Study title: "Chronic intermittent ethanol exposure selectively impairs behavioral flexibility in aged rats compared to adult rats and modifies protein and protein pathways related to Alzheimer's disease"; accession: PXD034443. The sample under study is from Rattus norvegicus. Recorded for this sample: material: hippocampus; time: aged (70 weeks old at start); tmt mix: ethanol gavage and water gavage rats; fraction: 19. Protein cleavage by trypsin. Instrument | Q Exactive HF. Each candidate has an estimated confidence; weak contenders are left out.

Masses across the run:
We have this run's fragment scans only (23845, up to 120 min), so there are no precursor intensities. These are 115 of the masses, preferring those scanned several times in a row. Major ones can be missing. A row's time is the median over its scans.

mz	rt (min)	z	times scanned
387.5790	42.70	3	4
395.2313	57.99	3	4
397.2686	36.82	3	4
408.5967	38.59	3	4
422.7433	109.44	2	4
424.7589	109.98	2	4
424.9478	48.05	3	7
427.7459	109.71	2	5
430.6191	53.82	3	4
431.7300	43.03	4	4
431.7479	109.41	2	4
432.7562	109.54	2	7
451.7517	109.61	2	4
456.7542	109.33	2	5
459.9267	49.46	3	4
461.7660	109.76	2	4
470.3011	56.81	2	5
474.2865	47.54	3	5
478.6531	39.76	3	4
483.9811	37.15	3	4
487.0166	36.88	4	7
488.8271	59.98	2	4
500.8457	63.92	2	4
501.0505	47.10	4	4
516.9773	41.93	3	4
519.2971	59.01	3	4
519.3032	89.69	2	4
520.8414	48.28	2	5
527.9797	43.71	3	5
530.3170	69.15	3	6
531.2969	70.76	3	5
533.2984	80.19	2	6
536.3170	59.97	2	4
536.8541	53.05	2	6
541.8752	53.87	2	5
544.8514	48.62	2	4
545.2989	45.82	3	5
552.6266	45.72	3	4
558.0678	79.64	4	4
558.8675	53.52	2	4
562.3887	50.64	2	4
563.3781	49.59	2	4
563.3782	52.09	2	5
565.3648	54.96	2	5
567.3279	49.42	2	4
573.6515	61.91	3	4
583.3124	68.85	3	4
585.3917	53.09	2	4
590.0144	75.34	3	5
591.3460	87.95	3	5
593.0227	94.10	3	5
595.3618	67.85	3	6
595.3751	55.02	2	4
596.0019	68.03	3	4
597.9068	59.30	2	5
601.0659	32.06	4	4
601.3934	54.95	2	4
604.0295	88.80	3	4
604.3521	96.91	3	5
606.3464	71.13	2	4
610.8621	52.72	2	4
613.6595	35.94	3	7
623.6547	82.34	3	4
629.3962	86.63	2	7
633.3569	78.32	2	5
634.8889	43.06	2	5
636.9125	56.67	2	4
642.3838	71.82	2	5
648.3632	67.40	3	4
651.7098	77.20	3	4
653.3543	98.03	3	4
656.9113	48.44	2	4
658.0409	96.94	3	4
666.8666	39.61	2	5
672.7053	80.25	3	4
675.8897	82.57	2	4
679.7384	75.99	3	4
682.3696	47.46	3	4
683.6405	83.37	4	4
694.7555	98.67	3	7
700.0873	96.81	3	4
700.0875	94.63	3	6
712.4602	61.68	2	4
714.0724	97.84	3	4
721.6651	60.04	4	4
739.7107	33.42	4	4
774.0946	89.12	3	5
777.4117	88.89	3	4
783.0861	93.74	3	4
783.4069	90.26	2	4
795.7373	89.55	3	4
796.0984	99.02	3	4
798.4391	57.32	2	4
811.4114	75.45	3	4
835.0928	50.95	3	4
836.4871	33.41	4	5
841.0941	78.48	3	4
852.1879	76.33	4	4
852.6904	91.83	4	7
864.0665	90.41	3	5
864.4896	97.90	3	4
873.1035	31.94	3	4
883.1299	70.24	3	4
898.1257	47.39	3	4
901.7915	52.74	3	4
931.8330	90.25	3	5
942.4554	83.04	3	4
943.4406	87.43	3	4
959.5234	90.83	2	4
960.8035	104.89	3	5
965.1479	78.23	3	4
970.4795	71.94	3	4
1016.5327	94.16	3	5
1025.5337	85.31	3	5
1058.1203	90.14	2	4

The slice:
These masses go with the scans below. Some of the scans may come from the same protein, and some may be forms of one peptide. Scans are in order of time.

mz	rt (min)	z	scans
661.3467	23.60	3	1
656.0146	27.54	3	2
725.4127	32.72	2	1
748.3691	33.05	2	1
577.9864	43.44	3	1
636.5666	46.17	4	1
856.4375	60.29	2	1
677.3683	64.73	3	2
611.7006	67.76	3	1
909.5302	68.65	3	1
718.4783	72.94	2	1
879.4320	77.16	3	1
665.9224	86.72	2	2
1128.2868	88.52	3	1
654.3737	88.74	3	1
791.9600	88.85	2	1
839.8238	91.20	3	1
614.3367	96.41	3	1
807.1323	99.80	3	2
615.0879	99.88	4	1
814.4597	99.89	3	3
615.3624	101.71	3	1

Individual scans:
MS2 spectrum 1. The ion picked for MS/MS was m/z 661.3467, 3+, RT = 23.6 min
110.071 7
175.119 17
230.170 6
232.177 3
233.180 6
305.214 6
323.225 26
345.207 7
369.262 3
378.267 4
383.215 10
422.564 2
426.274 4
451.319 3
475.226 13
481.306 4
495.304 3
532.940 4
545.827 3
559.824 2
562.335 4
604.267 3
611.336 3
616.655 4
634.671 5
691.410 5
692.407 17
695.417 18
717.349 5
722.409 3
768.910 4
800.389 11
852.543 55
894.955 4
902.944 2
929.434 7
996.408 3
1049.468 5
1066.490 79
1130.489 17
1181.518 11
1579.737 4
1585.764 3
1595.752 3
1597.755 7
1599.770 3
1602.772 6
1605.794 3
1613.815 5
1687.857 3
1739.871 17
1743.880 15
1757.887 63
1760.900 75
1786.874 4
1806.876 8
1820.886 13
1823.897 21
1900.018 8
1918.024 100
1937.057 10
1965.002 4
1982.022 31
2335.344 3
Candidate peptides: {"(tmtpro)-K(tmtpro)N(deam)HEM(ox)LEGNER": "99%"}
Peak annotations: imm. H at 110.071, y1 at 175.119, intact tag at 305.214, b1++ at 369.262, y4 at 475.226, b3++ at 495.304, b4++ at 559.824, y5 at 604.267, y6 at 717.349, y7-CH4SO at 800.389, b2 at 852.543, y8-CH4SO at 929.434, y9-CH4SO at 1066.490, y9 at 1130.489, y10-CH4SO at 1181.518, prec at 1982.022

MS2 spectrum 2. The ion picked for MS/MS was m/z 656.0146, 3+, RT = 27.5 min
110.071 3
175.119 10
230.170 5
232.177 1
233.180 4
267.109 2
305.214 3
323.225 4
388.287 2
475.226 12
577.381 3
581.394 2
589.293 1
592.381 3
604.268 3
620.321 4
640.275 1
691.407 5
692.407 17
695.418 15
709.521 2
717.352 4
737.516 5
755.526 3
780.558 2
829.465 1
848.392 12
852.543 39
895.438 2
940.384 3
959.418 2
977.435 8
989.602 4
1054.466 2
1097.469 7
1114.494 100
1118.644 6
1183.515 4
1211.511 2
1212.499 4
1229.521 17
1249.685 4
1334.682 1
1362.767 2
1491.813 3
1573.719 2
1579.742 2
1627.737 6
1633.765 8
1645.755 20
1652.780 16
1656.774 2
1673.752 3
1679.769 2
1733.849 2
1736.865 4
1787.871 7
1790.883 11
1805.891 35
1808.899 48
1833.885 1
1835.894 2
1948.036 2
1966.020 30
Compared with scan 1, the neutral mass is about 16.00 Da lighter. Shared peaks include scan 1's b2, y1, y4, y5 and y6. Shifted by that mass: that scan's y9 to 1114.494.
Candidate peptides: {"(tmtpro)-K(tmtpro)N(deam)HEMLEGNER": "99%"}
Peak annotations: imm. H at 110.071, y1 at 175.119, HE internal at 267.109, intact tag at 305.214, y4 at 475.226, y5 at 604.268, a1 at 709.521, y6 at 717.352, b1 at 737.516, y7 at 848.392, b2 at 852.543, y8-H2O at 959.418, y8 at 977.435, b3 at 989.602, y9-NH3 at 1097.469, y9 at 1114.494, b4 at 1118.644, y10-H2O at 1211.511, y10-NH3 at 1212.499, y10 at 1229.521, b5 at 1249.685, b6 at 1362.767, b7 at 1491.813, prec at 1966.020

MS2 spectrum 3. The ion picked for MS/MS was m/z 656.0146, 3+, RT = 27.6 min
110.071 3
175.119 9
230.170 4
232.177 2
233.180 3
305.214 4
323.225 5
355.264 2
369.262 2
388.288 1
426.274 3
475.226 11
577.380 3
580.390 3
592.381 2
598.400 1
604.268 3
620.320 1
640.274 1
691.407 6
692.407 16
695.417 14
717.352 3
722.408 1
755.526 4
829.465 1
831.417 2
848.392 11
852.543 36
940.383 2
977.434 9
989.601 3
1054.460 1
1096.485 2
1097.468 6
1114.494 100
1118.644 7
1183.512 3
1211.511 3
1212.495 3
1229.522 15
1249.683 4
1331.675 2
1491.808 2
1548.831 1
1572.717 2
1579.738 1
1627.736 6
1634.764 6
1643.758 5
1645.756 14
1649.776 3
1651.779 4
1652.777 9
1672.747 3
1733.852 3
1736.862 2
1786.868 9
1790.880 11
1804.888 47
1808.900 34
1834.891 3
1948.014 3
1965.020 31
The same precursor as scan 2 and at about the same time. The peaks in common include that scan's y1, y4, y5, y6, y7, y8, y9 and y10.
Candidate peptides: {"(tmtpro)-K(tmtpro)N(deam)HEMLEGNER": "99%"}
Peak annotations: imm. H at 110.071, y1 at 175.119, intact tag at 305.214, b1++ at 369.262, y4 at 475.226, y5 at 604.268, y6 at 717.352, y7 at 848.392, b2 at 852.543, y8 at 977.434, b3 at 989.601, y9-H2O at 1096.485, y9-NH3 at 1097.468, y9 at 1114.494, b4 at 1118.644, y10-H2O at 1211.511, y10-NH3 at 1212.495, y10 at 1229.522, b5 at 1249.683, b7 at 1491.808, b8 at 1548.831

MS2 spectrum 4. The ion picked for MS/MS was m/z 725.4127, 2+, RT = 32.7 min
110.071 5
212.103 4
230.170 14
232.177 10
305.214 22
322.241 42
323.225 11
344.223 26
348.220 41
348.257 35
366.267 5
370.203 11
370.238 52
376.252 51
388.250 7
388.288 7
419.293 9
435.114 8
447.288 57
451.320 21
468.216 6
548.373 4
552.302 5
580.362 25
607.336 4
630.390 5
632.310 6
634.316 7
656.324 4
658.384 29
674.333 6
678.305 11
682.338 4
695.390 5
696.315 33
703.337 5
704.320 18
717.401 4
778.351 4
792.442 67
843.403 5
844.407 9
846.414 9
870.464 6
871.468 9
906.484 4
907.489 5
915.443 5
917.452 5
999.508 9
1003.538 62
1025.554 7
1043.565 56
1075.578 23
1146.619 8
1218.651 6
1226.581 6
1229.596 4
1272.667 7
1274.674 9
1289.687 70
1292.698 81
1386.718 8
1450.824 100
Candidate peptides: {"(tmtpro)-AAPNPDEK(tmtpro)": "99%"}
Peak annotations: intact tag at 305.214, a1 at 348.257, b1 at 376.252, a2 at 419.293, b2 at 447.288, y1 at 451.320, y2 at 580.362, a4 at 630.390, b4 at 658.384, y3 at 695.390, y4 at 792.442, b6 at 870.464, y5 at 906.484, b7 at 999.508, y6 at 1003.538

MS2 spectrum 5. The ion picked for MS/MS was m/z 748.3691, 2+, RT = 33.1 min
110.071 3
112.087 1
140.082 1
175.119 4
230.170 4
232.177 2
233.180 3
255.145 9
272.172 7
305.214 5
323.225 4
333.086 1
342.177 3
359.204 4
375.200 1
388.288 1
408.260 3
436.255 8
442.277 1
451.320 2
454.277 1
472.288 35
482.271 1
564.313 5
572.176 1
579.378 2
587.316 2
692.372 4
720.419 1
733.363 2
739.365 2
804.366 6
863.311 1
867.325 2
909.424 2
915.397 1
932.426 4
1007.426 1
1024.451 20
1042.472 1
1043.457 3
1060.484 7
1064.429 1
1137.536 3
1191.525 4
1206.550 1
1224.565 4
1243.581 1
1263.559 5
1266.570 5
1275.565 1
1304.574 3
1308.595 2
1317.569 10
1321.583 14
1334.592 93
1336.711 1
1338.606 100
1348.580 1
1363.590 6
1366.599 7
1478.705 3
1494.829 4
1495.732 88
Candidate peptides: {"(tmtpro)-MQQGC(cam)DISPR": "99%"}
Peak annotations: imm. R-NH3 at 112.087, y1 at 175.119, y2-NH3 at 255.145, y2 at 272.172, intact tag at 305.214, GC(cam)D internal at 333.086, y3-NH3 at 342.177, y3 at 359.204, a1 at 408.260, b1 at 436.255, y4-H2O at 454.277, y4 at 472.288, b2 at 564.313, y5 at 587.316, b3 at 692.372, prec-H2O++ at 739.365, y7 at 804.366, b5 at 909.424, y8-NH3 at 915.397, y8 at 932.426, b6-NH3 at 1007.426, b6 at 1024.451, y9-H2O at 1042.472, y9-NH3 at 1043.457, y9 at 1060.484, b7 at 1137.536, b8-H2O at 1206.550, b8 at 1224.565, prec at 1495.732

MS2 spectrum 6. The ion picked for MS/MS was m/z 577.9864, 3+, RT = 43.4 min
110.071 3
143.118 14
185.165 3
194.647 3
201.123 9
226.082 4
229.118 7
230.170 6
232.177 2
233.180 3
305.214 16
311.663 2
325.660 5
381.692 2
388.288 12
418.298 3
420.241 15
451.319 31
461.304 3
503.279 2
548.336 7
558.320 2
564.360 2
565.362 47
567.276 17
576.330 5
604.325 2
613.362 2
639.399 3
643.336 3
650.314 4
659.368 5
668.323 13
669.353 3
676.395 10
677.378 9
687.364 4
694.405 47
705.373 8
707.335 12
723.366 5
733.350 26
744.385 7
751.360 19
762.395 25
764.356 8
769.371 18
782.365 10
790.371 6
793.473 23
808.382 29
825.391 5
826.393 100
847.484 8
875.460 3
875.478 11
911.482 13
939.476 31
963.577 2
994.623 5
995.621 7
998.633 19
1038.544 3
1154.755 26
Candidate peptides: {"(tmtpro)-DM(ox)TTGIVENK(tmtpro)": "99%"}
Peak annotations: VE-CO internal at 201.123, VE internal at 229.118, intact tag at 305.214, b1 at 420.241, y1 at 451.319, b2-CH4SO at 503.279, y2-NH3 at 548.336, y2 at 565.362, b2 at 567.276, b3-CH4SO at 604.325, b3-H2O at 650.314, b3 at 668.323, y3-H2O at 676.395, y3-NH3 at 677.378, y3 at 694.405, b4-CH4SO at 705.373, b4-H2O at 751.360, b5-CH4SO at 762.395, b4 at 769.371, y4 at 793.473, b5-H2O at 808.382, b5 at 826.393, b6-CH4SO at 875.478, a6 at 911.482, b6 at 939.476, y6 at 963.577, b7 at 1038.544

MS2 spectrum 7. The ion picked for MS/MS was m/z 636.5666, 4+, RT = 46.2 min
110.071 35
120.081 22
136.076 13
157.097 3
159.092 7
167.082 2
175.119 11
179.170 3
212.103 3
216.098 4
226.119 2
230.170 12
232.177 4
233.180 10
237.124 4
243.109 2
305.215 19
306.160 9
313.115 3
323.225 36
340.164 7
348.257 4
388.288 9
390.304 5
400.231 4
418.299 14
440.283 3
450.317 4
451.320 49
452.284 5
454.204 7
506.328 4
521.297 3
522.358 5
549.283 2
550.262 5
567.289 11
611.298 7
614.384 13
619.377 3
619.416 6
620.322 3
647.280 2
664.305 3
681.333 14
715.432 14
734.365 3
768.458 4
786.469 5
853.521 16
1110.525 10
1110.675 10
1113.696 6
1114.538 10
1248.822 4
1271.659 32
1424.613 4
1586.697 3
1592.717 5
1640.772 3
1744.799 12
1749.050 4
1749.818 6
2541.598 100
Candidate peptides: {"NPQNINPSSSQNSQNFATYK(tmtpro)": "90%"}
Peak annotations: imm. F at 120.081, imm. Y at 136.076, b2 at 212.103, intact tag at 305.215, b3 at 340.164, y1 at 451.320, b4 at 454.204, b5-H2O at 549.283, b5-NH3 at 550.262, b5 at 567.289, y2 at 614.384, b6-NH3 at 664.305, b6 at 681.333, y3 at 715.432, y4-H2O at 768.458, y4 at 786.469, b15-H2O at 1592.717

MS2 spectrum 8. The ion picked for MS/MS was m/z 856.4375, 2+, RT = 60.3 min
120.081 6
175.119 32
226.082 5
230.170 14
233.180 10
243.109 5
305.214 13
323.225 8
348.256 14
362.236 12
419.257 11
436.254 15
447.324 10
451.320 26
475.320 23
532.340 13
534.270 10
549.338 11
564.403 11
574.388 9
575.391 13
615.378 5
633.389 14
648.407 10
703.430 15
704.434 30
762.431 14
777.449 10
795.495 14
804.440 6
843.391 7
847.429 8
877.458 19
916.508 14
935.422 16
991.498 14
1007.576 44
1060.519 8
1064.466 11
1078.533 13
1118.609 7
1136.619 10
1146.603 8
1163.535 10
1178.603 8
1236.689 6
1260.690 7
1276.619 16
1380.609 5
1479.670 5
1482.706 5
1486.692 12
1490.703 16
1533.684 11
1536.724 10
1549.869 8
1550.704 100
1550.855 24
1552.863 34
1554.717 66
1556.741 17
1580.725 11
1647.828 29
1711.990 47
Candidate peptides: {"(tmtpro)-MLVESQGEMIDR": "99%"}
Peak annotations: y1 at 175.119, intact tag at 305.214, b1 at 436.254, y4 at 534.270, b2 at 549.338, b3 at 648.407, b4 at 777.449, prec-H2O++ at 847.429, y8 at 935.422, y9 at 1064.466, y10 at 1163.535, b8 at 1178.603, y11 at 1276.619

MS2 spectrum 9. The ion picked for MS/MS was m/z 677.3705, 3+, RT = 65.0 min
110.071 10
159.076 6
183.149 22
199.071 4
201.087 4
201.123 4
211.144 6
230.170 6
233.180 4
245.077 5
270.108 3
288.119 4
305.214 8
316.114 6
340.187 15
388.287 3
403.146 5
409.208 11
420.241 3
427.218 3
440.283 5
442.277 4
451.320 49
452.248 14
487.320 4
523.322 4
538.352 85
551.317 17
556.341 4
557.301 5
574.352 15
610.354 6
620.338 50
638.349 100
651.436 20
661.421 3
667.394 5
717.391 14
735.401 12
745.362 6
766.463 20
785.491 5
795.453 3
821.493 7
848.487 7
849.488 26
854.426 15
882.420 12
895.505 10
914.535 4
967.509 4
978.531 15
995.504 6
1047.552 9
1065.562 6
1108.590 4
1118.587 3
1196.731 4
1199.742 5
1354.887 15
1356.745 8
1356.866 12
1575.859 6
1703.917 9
Candidate peptides: {"(tmtpro)-M(ox)VSPIESAEDLSK(tmtpro)": "99%"}
Peak annotations: SA internal at 159.076, PI-CO internal at 183.149, AE internal at 201.087, LS internal at 201.123, PI internal at 211.144, ED internal at 245.077, ESA-H2O internal at 270.108, ESA internal at 288.119, intact tag at 305.214, AED internal at 316.114, PIE internal at 340.187, SAED internal at 403.146, SPIE internal at 427.218, y1 at 451.320, b1 at 452.248, b2-CH4SO at 487.320, a2 at 523.322, y2 at 538.352, b2 at 551.317, b3-CH4SO at 574.352, a3 at 610.354, b3-H2O at 620.338, b3 at 638.349, y3 at 651.436, b4-H2O at 717.391, b4 at 735.401, y4 at 766.463, b5 at 848.487, y5 at 895.505

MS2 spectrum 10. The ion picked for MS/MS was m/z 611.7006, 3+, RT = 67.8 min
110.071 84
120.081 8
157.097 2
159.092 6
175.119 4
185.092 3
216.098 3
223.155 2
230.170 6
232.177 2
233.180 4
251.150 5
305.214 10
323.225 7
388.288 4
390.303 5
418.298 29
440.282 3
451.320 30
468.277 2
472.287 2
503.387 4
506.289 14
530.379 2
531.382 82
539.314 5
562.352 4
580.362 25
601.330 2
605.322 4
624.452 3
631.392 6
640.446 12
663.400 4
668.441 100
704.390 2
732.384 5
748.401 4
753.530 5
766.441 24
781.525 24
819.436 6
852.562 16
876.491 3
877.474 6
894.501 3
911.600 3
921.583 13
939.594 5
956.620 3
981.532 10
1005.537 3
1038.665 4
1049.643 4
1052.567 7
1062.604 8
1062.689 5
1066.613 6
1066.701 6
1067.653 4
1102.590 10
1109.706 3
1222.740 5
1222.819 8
Candidate peptides: {"(tmtpro)-LIHLASQWEK(tmtpro)": "99%"}
Peak annotations: imm. H at 110.071, imm. W at 159.092, SQ internal at 216.098, IH-CO internal at 223.155, IH internal at 251.150, intact tag at 305.214, a1 at 390.303, b1 at 418.298, y1 at 451.320, a2 at 503.387, b2 at 531.382, y2-H2O at 562.352, y2 at 580.362, a3 at 640.446, b3 at 668.441, a4 at 753.530, y3 at 766.441, b4 at 781.525, b5 at 852.562, y4-H2O at 876.491, y4-NH3 at 877.474, y4 at 894.501, a6 at 911.600, b6-H2O at 921.583, b6 at 939.594, y5 at 981.532, b7-H2O at 1049.643, y6 at 1052.567, b7 at 1067.653

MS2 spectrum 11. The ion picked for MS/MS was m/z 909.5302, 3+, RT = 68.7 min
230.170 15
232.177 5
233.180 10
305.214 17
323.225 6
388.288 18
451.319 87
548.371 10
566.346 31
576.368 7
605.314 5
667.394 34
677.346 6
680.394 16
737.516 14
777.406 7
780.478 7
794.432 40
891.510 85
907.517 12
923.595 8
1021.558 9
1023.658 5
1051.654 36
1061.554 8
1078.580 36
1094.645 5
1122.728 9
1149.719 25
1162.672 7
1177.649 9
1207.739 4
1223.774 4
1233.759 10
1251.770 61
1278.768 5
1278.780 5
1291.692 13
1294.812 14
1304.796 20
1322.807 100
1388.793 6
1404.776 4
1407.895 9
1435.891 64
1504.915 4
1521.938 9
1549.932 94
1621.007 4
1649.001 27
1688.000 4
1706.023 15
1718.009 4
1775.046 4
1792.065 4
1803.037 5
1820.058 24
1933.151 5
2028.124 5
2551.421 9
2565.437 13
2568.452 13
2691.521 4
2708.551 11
Candidate peptides: {"(tmtpro)-K(tmtpro)WQVTAINVGNINNDK(tmtpro)": "99%"}
Peak annotations: intact tag at 305.214, y1 at 451.319, y2 at 566.346, y3 at 680.394, b1 at 737.516, y4-NH3 at 777.406, y4 at 794.432, y5 at 907.517, b2 at 923.595, y6 at 1021.558, a3 at 1023.658, b3 at 1051.654, y7-NH3 at 1061.554, y7 at 1078.580, y8 at 1177.649, a5 at 1223.774, b5-H2O at 1233.759, b5 at 1251.770, y9 at 1291.692, a6 at 1294.812, b6-H2O at 1304.796, b6 at 1322.807, y10 at 1404.776, a7 at 1407.895, b7 at 1435.891, a8 at 1521.938, b8 at 1549.932, a9 at 1621.007, b9 at 1649.001, b10-H2O at 1688.000, b10 at 1706.023, a11 at 1792.065, b11-NH3 at 1803.037, b11 at 1820.058, b12 at 1933.151

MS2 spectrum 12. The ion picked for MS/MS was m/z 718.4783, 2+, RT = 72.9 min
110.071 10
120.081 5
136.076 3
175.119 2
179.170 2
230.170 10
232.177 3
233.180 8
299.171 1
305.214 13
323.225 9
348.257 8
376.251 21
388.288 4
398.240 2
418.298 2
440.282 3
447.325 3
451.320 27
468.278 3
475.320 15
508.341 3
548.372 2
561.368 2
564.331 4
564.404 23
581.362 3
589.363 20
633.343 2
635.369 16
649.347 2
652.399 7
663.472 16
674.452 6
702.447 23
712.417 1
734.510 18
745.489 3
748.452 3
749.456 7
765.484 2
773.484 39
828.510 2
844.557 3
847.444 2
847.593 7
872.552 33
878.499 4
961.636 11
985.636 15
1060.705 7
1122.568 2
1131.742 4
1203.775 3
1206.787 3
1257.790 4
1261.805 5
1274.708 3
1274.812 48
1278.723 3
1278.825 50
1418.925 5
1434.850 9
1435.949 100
Candidate peptides: {"(tmtpro)-AVNLAVLK(tmtpro)": "99%"}
Peak annotations: NLA internal at 299.171, intact tag at 305.214, a1 at 348.257, b1 at 376.251, VNLA internal at 398.240, a2 at 447.325, y1 at 451.320, b2 at 475.320, a3 at 561.368, y2 at 564.404, b3 at 589.363, y3 at 663.472, a4 at 674.452, b4 at 702.447, y4 at 734.510, a5 at 745.489, b5 at 773.484, a6 at 844.557, y5 at 847.593, b6 at 872.552, y6 at 961.636, b7 at 985.636, y7 at 1060.705, prec at 1435.949

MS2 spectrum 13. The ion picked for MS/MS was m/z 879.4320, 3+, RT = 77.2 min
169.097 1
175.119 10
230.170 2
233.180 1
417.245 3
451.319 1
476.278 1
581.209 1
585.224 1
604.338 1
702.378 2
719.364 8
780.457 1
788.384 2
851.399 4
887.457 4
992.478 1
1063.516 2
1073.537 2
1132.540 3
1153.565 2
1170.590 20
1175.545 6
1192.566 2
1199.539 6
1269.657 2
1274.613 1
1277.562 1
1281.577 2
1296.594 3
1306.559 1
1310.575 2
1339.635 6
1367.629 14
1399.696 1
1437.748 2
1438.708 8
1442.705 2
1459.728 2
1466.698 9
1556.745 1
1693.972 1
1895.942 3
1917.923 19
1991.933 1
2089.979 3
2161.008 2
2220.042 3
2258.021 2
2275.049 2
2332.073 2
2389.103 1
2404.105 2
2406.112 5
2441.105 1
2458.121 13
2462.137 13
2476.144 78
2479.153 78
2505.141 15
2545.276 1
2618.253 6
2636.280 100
Candidate peptides: no reliable match

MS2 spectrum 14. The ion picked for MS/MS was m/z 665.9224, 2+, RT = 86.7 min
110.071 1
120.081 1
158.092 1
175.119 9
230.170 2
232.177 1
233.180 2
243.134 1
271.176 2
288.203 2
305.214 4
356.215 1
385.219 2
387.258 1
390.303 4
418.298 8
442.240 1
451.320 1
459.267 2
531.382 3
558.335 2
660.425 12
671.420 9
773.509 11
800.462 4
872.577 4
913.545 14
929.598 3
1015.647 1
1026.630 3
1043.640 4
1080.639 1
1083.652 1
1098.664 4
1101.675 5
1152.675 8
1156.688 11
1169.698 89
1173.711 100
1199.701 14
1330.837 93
Candidate peptides: {"(tmtpro)-ILEIVGNIR": "99%"}
Peak annotations: y1-NH3 at 158.092, y1 at 175.119, y2-NH3 at 271.176, y2 at 288.203, intact tag at 305.214, LEI internal at 356.215, y3-NH3 at 385.219, a1 at 390.303, b1 at 418.298, y4-NH3 at 442.240, y4 at 459.267, b2 at 531.382, y5 at 558.335, b3 at 660.425, y6 at 671.420, b4 at 773.509, y7 at 800.462, b5 at 872.577, y8 at 913.545, b6 at 929.598, a7 at 1015.647, b7 at 1043.640, prec at 1330.837

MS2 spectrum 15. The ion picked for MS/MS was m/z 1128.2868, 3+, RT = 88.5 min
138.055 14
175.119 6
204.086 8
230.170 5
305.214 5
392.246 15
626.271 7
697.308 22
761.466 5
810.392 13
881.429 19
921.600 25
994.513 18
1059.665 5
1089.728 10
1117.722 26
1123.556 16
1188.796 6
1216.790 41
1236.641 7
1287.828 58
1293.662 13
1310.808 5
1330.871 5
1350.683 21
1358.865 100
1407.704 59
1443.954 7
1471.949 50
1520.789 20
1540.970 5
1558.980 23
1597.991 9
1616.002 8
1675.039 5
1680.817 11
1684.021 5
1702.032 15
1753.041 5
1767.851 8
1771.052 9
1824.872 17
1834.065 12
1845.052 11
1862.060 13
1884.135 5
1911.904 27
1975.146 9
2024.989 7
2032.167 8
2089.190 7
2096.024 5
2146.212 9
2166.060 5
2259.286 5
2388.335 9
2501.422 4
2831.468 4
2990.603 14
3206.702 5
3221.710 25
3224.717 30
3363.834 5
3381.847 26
Candidate peptides: {"(tmtpro)-SPK(tmtpro)PVVAAISGSC(cam)LGGGLELAIAC(cam)QYR": "99%"}
Peak annotations: y1 at 175.119, intact tag at 305.214, b1 at 392.246, y4 at 626.271, y5 at 697.308, y6 at 810.392, y7 at 881.429, b3 at 921.600, y8 at 994.513, a5 at 1089.728, b5 at 1117.722, y9 at 1123.556, a6 at 1188.796, b6 at 1216.790, y10 at 1236.641, b7 at 1287.828, y11 at 1293.662, a8 at 1330.871, y12 at 1350.683, b8 at 1358.865, y13 at 1407.704, a9 at 1443.954, b9 at 1471.949, y14 at 1520.789, b10-H2O at 1540.970, b10 at 1558.980, b11-H2O at 1597.991, b11 at 1616.002, y15 at 1680.817, y16 at 1767.851, y17 at 1824.872, b13-H2O at 1845.052, y18 at 1911.904, y19 at 2024.989, y20 at 2096.024

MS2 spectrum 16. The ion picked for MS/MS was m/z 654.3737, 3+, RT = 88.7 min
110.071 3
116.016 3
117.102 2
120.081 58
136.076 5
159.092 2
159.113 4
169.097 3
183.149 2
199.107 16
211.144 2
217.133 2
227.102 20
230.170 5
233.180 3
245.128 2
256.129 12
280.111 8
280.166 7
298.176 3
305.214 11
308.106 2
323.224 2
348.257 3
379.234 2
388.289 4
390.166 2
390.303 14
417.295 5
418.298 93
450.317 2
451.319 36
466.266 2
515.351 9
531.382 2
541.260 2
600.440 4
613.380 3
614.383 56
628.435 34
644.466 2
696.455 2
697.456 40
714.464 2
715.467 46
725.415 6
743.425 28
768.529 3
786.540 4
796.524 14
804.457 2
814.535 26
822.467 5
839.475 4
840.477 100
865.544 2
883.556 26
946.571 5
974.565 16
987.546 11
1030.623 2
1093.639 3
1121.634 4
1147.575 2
Candidate peptides: {"(tmtpro)-IPLSVC(cam)FPEYK(tmtpro)": "99%"}
Peak annotations: imm. F at 120.081, imm. Y at 136.076, PL-CO internal at 183.149, PE-CO internal at 199.107, PL internal at 211.144, FP-CO internal at 217.133, PE internal at 227.102, FP internal at 245.128, C(cam)F-CO internal at 280.111, PLS-H2O internal at 280.166, PLS internal at 298.176, intact tag at 305.214, C(cam)F internal at 308.106, PEY internal at 390.166, a1 at 390.303, b1 at 418.298, y1 at 451.319, b2 at 515.351, a3 at 600.440, y2 at 614.383, b3 at 628.435, b4-H2O at 697.456, b4 at 715.467, y3-H2O at 725.415, y3 at 743.425, a5 at 786.540, b5-H2O at 796.524, b5 at 814.535, y4-H2O at 822.467, y4 at 840.477, a6 at 946.571, b6 at 974.565, y5 at 987.546, a7 at 1093.639, b7 at 1121.634, y6 at 1147.575

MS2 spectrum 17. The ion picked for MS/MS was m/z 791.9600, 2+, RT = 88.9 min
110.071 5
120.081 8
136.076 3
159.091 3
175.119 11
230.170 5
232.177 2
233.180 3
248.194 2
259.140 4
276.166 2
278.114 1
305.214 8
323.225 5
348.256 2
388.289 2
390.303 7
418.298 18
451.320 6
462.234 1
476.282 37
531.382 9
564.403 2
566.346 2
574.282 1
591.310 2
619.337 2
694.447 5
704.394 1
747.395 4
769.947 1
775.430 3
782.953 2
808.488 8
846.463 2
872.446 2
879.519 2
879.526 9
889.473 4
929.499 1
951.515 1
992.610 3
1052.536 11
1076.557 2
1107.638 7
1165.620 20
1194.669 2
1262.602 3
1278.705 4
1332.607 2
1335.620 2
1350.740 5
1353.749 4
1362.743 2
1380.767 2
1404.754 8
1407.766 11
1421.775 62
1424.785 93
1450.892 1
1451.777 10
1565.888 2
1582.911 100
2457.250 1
Candidate peptides: {"(tmtpro)-IIYNAIDSLTR": "99%"}
Peak annotations: imm. Y at 136.076, y1 at 175.119, y2-NH3 at 259.140, y2 at 276.166, intact tag at 305.214, a1 at 390.303, b1 at 418.298, IYNA internal at 462.234, y4 at 476.282, b2 at 531.382, y5-NH3 at 574.282, y5 at 591.310, b3 at 694.447, y6 at 704.394, y7 at 775.430, prec-H2O++ at 782.953, b4 at 808.488, y8-NH3 at 872.446, b5 at 879.526, y8 at 889.473, b6 at 992.610, y9 at 1052.536, b7 at 1107.638, y10 at 1165.620, b8 at 1194.669, prec at 1582.911

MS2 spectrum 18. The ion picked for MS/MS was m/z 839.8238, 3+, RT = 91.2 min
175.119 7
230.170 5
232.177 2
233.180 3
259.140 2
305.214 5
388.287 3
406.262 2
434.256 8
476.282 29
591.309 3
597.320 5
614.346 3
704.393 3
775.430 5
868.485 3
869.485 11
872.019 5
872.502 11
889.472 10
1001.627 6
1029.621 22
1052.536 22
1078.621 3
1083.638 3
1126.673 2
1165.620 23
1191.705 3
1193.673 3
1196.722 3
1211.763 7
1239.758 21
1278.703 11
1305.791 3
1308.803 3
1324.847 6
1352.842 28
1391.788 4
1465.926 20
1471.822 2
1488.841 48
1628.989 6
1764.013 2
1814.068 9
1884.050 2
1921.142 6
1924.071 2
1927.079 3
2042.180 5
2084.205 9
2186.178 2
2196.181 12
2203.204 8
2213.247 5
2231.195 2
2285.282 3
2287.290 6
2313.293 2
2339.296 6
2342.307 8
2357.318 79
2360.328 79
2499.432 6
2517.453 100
Compared with scan 17, this peptide measures about 934.54 Da heavier. Recurring here: scan 17's y1, y4, y5, y6, y7, y8, y9 and y10. Moved by the same mass: scan 17's b1 to 1352.842 (b6 here), b2 to 1465.926 (b7 here), b3 to 1628.989 (b8 here), b5 to 1814.068 (b10 here), b7 to 2042.180 (b12 here).
Candidate peptides: {"(tmtpro)-EYK(tmtpro)PLIIYNAIDSLTR": "99%"}
Peak annotations: y1 at 175.119, y2-NH3 at 259.140, intact tag at 305.214, a1 at 406.262, b1 at 434.256, y4 at 476.282, y5 at 591.309, b2 at 597.320, y6 at 704.393, y7 at 775.430, b9++ at 872.019, y8 at 889.472, a3 at 1001.627, b3 at 1029.621, y9 at 1052.536, b4 at 1126.673, y10 at 1165.620, a5 at 1211.763, b5 at 1239.758, y11 at 1278.703, a6 at 1324.847, b6 at 1352.842, y12 at 1391.788, b7 at 1465.926, y13-NH3 at 1471.822, y13 at 1488.841, b8 at 1628.989, b10 at 1814.068, y14 at 1921.142, b12 at 2042.180, y15 at 2084.205, prec at 2517.453

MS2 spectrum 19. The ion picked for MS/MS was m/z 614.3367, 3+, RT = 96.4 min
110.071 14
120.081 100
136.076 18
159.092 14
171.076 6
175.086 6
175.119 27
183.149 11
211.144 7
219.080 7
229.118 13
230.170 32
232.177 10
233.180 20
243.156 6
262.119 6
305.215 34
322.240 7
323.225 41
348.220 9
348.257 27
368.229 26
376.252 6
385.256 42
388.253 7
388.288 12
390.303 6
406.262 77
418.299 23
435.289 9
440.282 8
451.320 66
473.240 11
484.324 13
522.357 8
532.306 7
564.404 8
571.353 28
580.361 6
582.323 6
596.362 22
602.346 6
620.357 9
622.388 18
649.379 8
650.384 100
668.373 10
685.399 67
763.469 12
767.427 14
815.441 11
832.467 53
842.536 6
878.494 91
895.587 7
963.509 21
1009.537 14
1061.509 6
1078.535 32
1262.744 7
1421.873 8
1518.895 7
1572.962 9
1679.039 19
Candidate peptides: {"(tmtpro)-TPFIDMFNSVPLR": "99%"}
Peak annotations: imm. F at 120.081, y1 at 175.119, PL-CO internal at 183.149, PL internal at 211.144, ID internal at 229.118, FN internal at 262.119, intact tag at 305.215, y3-NH3 at 368.229, y3 at 385.256, b1 at 406.262, PFID internal at 473.240, y4 at 484.324, y5 at 571.353, a3 at 622.388, b3 at 650.384, y6-NH3 at 668.373, y6 at 685.399, b4 at 763.469, y7-NH3 at 815.441, y7 at 832.467, b5 at 878.494, y8 at 963.509, b6 at 1009.537, y9-NH3 at 1061.509, y9 at 1078.535

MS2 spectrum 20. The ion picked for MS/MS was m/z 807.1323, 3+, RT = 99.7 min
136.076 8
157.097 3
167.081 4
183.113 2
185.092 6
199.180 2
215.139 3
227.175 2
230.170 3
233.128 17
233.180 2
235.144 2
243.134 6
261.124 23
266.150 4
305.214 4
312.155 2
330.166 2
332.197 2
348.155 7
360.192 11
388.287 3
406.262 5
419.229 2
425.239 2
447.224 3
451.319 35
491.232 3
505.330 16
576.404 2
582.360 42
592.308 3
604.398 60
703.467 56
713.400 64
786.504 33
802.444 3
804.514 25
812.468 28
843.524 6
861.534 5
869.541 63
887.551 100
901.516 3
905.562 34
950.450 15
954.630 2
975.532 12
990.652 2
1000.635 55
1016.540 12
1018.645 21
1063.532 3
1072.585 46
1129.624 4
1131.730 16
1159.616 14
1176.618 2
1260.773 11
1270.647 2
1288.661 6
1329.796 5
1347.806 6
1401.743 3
Candidate peptides: {"(tmtpro)-TVVVTTILESPYVMMK(tmtpro)": "99%"}
Peak annotations: imm. Y at 136.076, SP-CO internal at 157.097, SP-H2O internal at 167.081, SP internal at 185.092, IL-CO internal at 199.180, TI internal at 215.139, IL internal at 227.175, PY-CO internal at 233.128, LE internal at 243.134, PY internal at 261.124, intact tag at 305.214, LES-H2O internal at 312.155, LES internal at 330.166, SPY internal at 348.155, PYV internal at 360.192, b1 at 406.262, SPYV internal at 447.224, y1 at 451.319, PYVM internal at 491.232, b2 at 505.330, a3 at 576.404, y2 at 582.360, b3 at 604.398, b4 at 703.467, y3 at 713.400, b5-H2O at 786.504, b5 at 804.514, y4 at 812.468, b6-H2O at 887.551, b6 at 905.562, y5 at 975.532, a7 at 990.652, b7-H2O at 1000.635, b7 at 1018.645, y6 at 1072.585, b8 at 1131.730, y7 at 1159.616, b9 at 1260.773, y8-H2O at 1270.647, y8 at 1288.661, b10-H2O at 1329.796, b10 at 1347.806, y9 at 1401.743

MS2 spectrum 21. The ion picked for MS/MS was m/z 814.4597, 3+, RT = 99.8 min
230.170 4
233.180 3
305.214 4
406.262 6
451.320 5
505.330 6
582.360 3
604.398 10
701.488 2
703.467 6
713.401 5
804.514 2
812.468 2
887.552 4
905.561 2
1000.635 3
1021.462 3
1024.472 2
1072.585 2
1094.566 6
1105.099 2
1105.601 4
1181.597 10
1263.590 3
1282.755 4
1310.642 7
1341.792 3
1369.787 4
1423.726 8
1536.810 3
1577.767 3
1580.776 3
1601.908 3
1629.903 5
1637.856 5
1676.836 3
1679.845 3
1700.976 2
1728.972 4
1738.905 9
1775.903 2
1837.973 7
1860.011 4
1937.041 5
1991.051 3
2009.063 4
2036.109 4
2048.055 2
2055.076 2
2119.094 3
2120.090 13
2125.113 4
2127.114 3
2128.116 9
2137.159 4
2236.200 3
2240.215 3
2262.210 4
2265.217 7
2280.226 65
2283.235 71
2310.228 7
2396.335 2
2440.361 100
Against scan 20, the neutral mass is about 21.98 Da heavier. Recurring here: scan 20's b4, b5, b6, y1, y2, y3, y4 and y6. Shifted by that mass: scan 20's b9 to 1282.755, b10 to 1369.787, y8 to 1310.642, y9 to 1423.726.
Candidate peptides: {"(tmtpro)-TVVVTTILESPYVMMK(tmtpro) with a sodium ion in place of a proton (+21.982 Da); the site is not settled": "90%"}
Peak annotations: intact tag at 305.214, b1 at 406.262, y1 at 451.320, b2 at 505.330, y2 at 582.360, b3 at 604.398, b4 at 703.467, y3 at 713.401, b5 at 804.514, y4 at 812.468, b6-H2O at 887.552, b6 at 905.561, b7-H2O at 1000.635, y6 at 1072.585, b9 at 1282.755, y8 at 1310.642, a10 at 1341.792, b10 at 1369.787, y9 at 1423.726, y10 at 1536.810, a12 at 1601.908, b12 at 1629.903, y11 at 1637.856, a13 at 1700.976, b13 at 1728.972, y12 at 1738.905, y13 at 1837.973, b14 at 1860.011, y14 at 1937.041, b15 at 1991.051, y15 at 2036.109

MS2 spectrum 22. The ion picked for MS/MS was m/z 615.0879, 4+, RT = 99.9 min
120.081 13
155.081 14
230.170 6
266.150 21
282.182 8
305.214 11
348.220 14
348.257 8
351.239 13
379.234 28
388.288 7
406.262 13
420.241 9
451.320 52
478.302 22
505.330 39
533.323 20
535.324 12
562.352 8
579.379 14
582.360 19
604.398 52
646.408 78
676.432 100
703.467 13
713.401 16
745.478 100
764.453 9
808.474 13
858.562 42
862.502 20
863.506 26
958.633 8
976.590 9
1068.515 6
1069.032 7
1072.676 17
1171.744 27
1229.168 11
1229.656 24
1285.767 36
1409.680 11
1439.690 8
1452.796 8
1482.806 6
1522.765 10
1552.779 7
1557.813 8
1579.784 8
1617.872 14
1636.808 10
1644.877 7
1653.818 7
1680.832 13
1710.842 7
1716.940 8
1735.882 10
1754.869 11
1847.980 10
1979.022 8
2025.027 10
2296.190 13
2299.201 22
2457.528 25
Relative to scan 20, the neutral mass is about 37.95 Da heavier. Recurring here: that scan's b1, b2, b3, b4, y1, y2 and y3. Shifted by that mass: scan 20's y9 to 1439.690.
Candidate peptides: {"(tmtpro)-TVVVTTILESPYVMMK(tmtpro) + a calcium ion in place of two protons (+37.947 Da) (site open)": "90%"}
Peak annotations: intact tag at 305.214, b1 at 406.262, y1 at 451.320, b2 at 505.330, y2 at 582.360, b3 at 604.398, b4 at 703.467, y3 at 713.401, prec++ at 1229.168, y9 at 1439.690, b11 at 1482.806, y10 at 1552.779, y11-NH3 at 1636.808, y11 at 1653.818, y12 at 1754.869

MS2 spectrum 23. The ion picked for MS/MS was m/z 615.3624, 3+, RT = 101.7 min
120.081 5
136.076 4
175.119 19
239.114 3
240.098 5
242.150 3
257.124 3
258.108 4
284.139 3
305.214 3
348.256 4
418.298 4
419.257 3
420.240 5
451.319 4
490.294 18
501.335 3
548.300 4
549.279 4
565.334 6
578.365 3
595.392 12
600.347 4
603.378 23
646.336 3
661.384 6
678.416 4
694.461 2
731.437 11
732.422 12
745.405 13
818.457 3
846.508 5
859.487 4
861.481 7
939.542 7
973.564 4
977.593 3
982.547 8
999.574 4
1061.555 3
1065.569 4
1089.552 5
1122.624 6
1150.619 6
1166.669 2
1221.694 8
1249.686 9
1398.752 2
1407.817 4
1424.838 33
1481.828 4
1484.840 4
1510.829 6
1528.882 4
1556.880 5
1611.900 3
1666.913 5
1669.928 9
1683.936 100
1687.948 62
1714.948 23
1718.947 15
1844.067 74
Candidate peptides: not identified

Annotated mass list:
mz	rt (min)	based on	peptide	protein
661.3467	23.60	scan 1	(tmtpro)-K(tmtpro)N(deam)HEM(ox)LEGNER	Gria2
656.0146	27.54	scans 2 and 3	(tmtpro)-K(tmtpro)N(deam)HEMLEGNER	Gria2
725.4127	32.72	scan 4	(tmtpro)-AAPNPDEK(tmtpro)	Stx1b
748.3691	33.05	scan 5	(tmtpro)-MQQGC(cam)DISPR	Gria2 (or a close relative)
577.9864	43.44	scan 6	(tmtpro)-DM(ox)TTGIVENK(tmtpro)	Gnaz
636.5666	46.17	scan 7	NPQNINPSSSQNSQNFATYK(tmtpro)	Gria2
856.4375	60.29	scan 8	(tmtpro)-MLVESQGEMIDR	Stx1b (or a close relative)
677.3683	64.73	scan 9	(tmtpro)-M(ox)VSPIESAEDLSK(tmtpro)	Gria2
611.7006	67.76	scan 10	(tmtpro)-LIHLASQWEK(tmtpro)	Ccdc22
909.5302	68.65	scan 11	(tmtpro)-K(tmtpro)WQVTAINVGNINNDK(tmtpro)	Gria2
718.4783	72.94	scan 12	(tmtpro)-AVNLAVLK(tmtpro)	Gria2 (or a close relative)
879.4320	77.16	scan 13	unknown	-
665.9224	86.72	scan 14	(tmtpro)-ILEIVGNIR	Ccdc22
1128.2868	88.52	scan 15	(tmtpro)-SPK(tmtpro)PVVAAISGSC(cam)LGGGLELAIAC(cam)QYR	Hadha
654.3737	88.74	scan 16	(tmtpro)-IPLSVC(cam)FPEYK(tmtpro)	Gnaz
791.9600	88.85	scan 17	(tmtpro)-IIYNAIDSLTR	Gnaz
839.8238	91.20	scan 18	(tmtpro)-EYK(tmtpro)PLIIYNAIDSLTR	Gnaz
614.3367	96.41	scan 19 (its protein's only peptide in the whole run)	(tmtpro)-TPFIDMFNSVPLR	Gba2 (rests on one peptide)
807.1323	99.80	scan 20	(tmtpro)-TVVVTTILESPYVMMK(tmtpro)	Gria2
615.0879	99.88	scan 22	(tmtpro)-TVVVTTILESPYVMMK(tmtpro) plus a calcium ion in place of two protons (+37.947 Da), site not determined	Gria2
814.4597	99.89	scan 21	(tmtpro)-TVVVTTILESPYVMMK(tmtpro) and a sodium ion in place of a proton (+21.982 Da), position not fixed by the fragments	Gria2
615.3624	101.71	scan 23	unknown	-

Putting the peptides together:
- Scans 1, 2, 3, 5, 7, 9, 11, 12, 20, 21 and 22: 7 peptides of Glutamate receptor 2 (Gria2, P19491). These scans cover residues 172-187, 415-441, 606-615, 650-662, 766-773 and 851-870 of its 883 residues. 2 of the peptides could also come from a close relative.
- Scans 4 and 8: 2 peptides of Syntaxin-1B (Stx1b, P61265). These scans cover residues 62-69 and 220-231 of its 288 residues. 1 of the peptides could also come from a close relative.
- Scans 6, 16, 17 and 18: 4 peptides of Guanine nucleotide-binding protein G(z) subunit alpha (Gnaz, P19627). These scans cover residues 68-83, 180-189 and 282-292 of its 355 residues.
- Scans 10 and 14: 2 peptides of Coiled-coil domain-containing protein 22 (Ccdc22, P86182). These scans cover residues 414-423 and 497-505 of its 627 residues.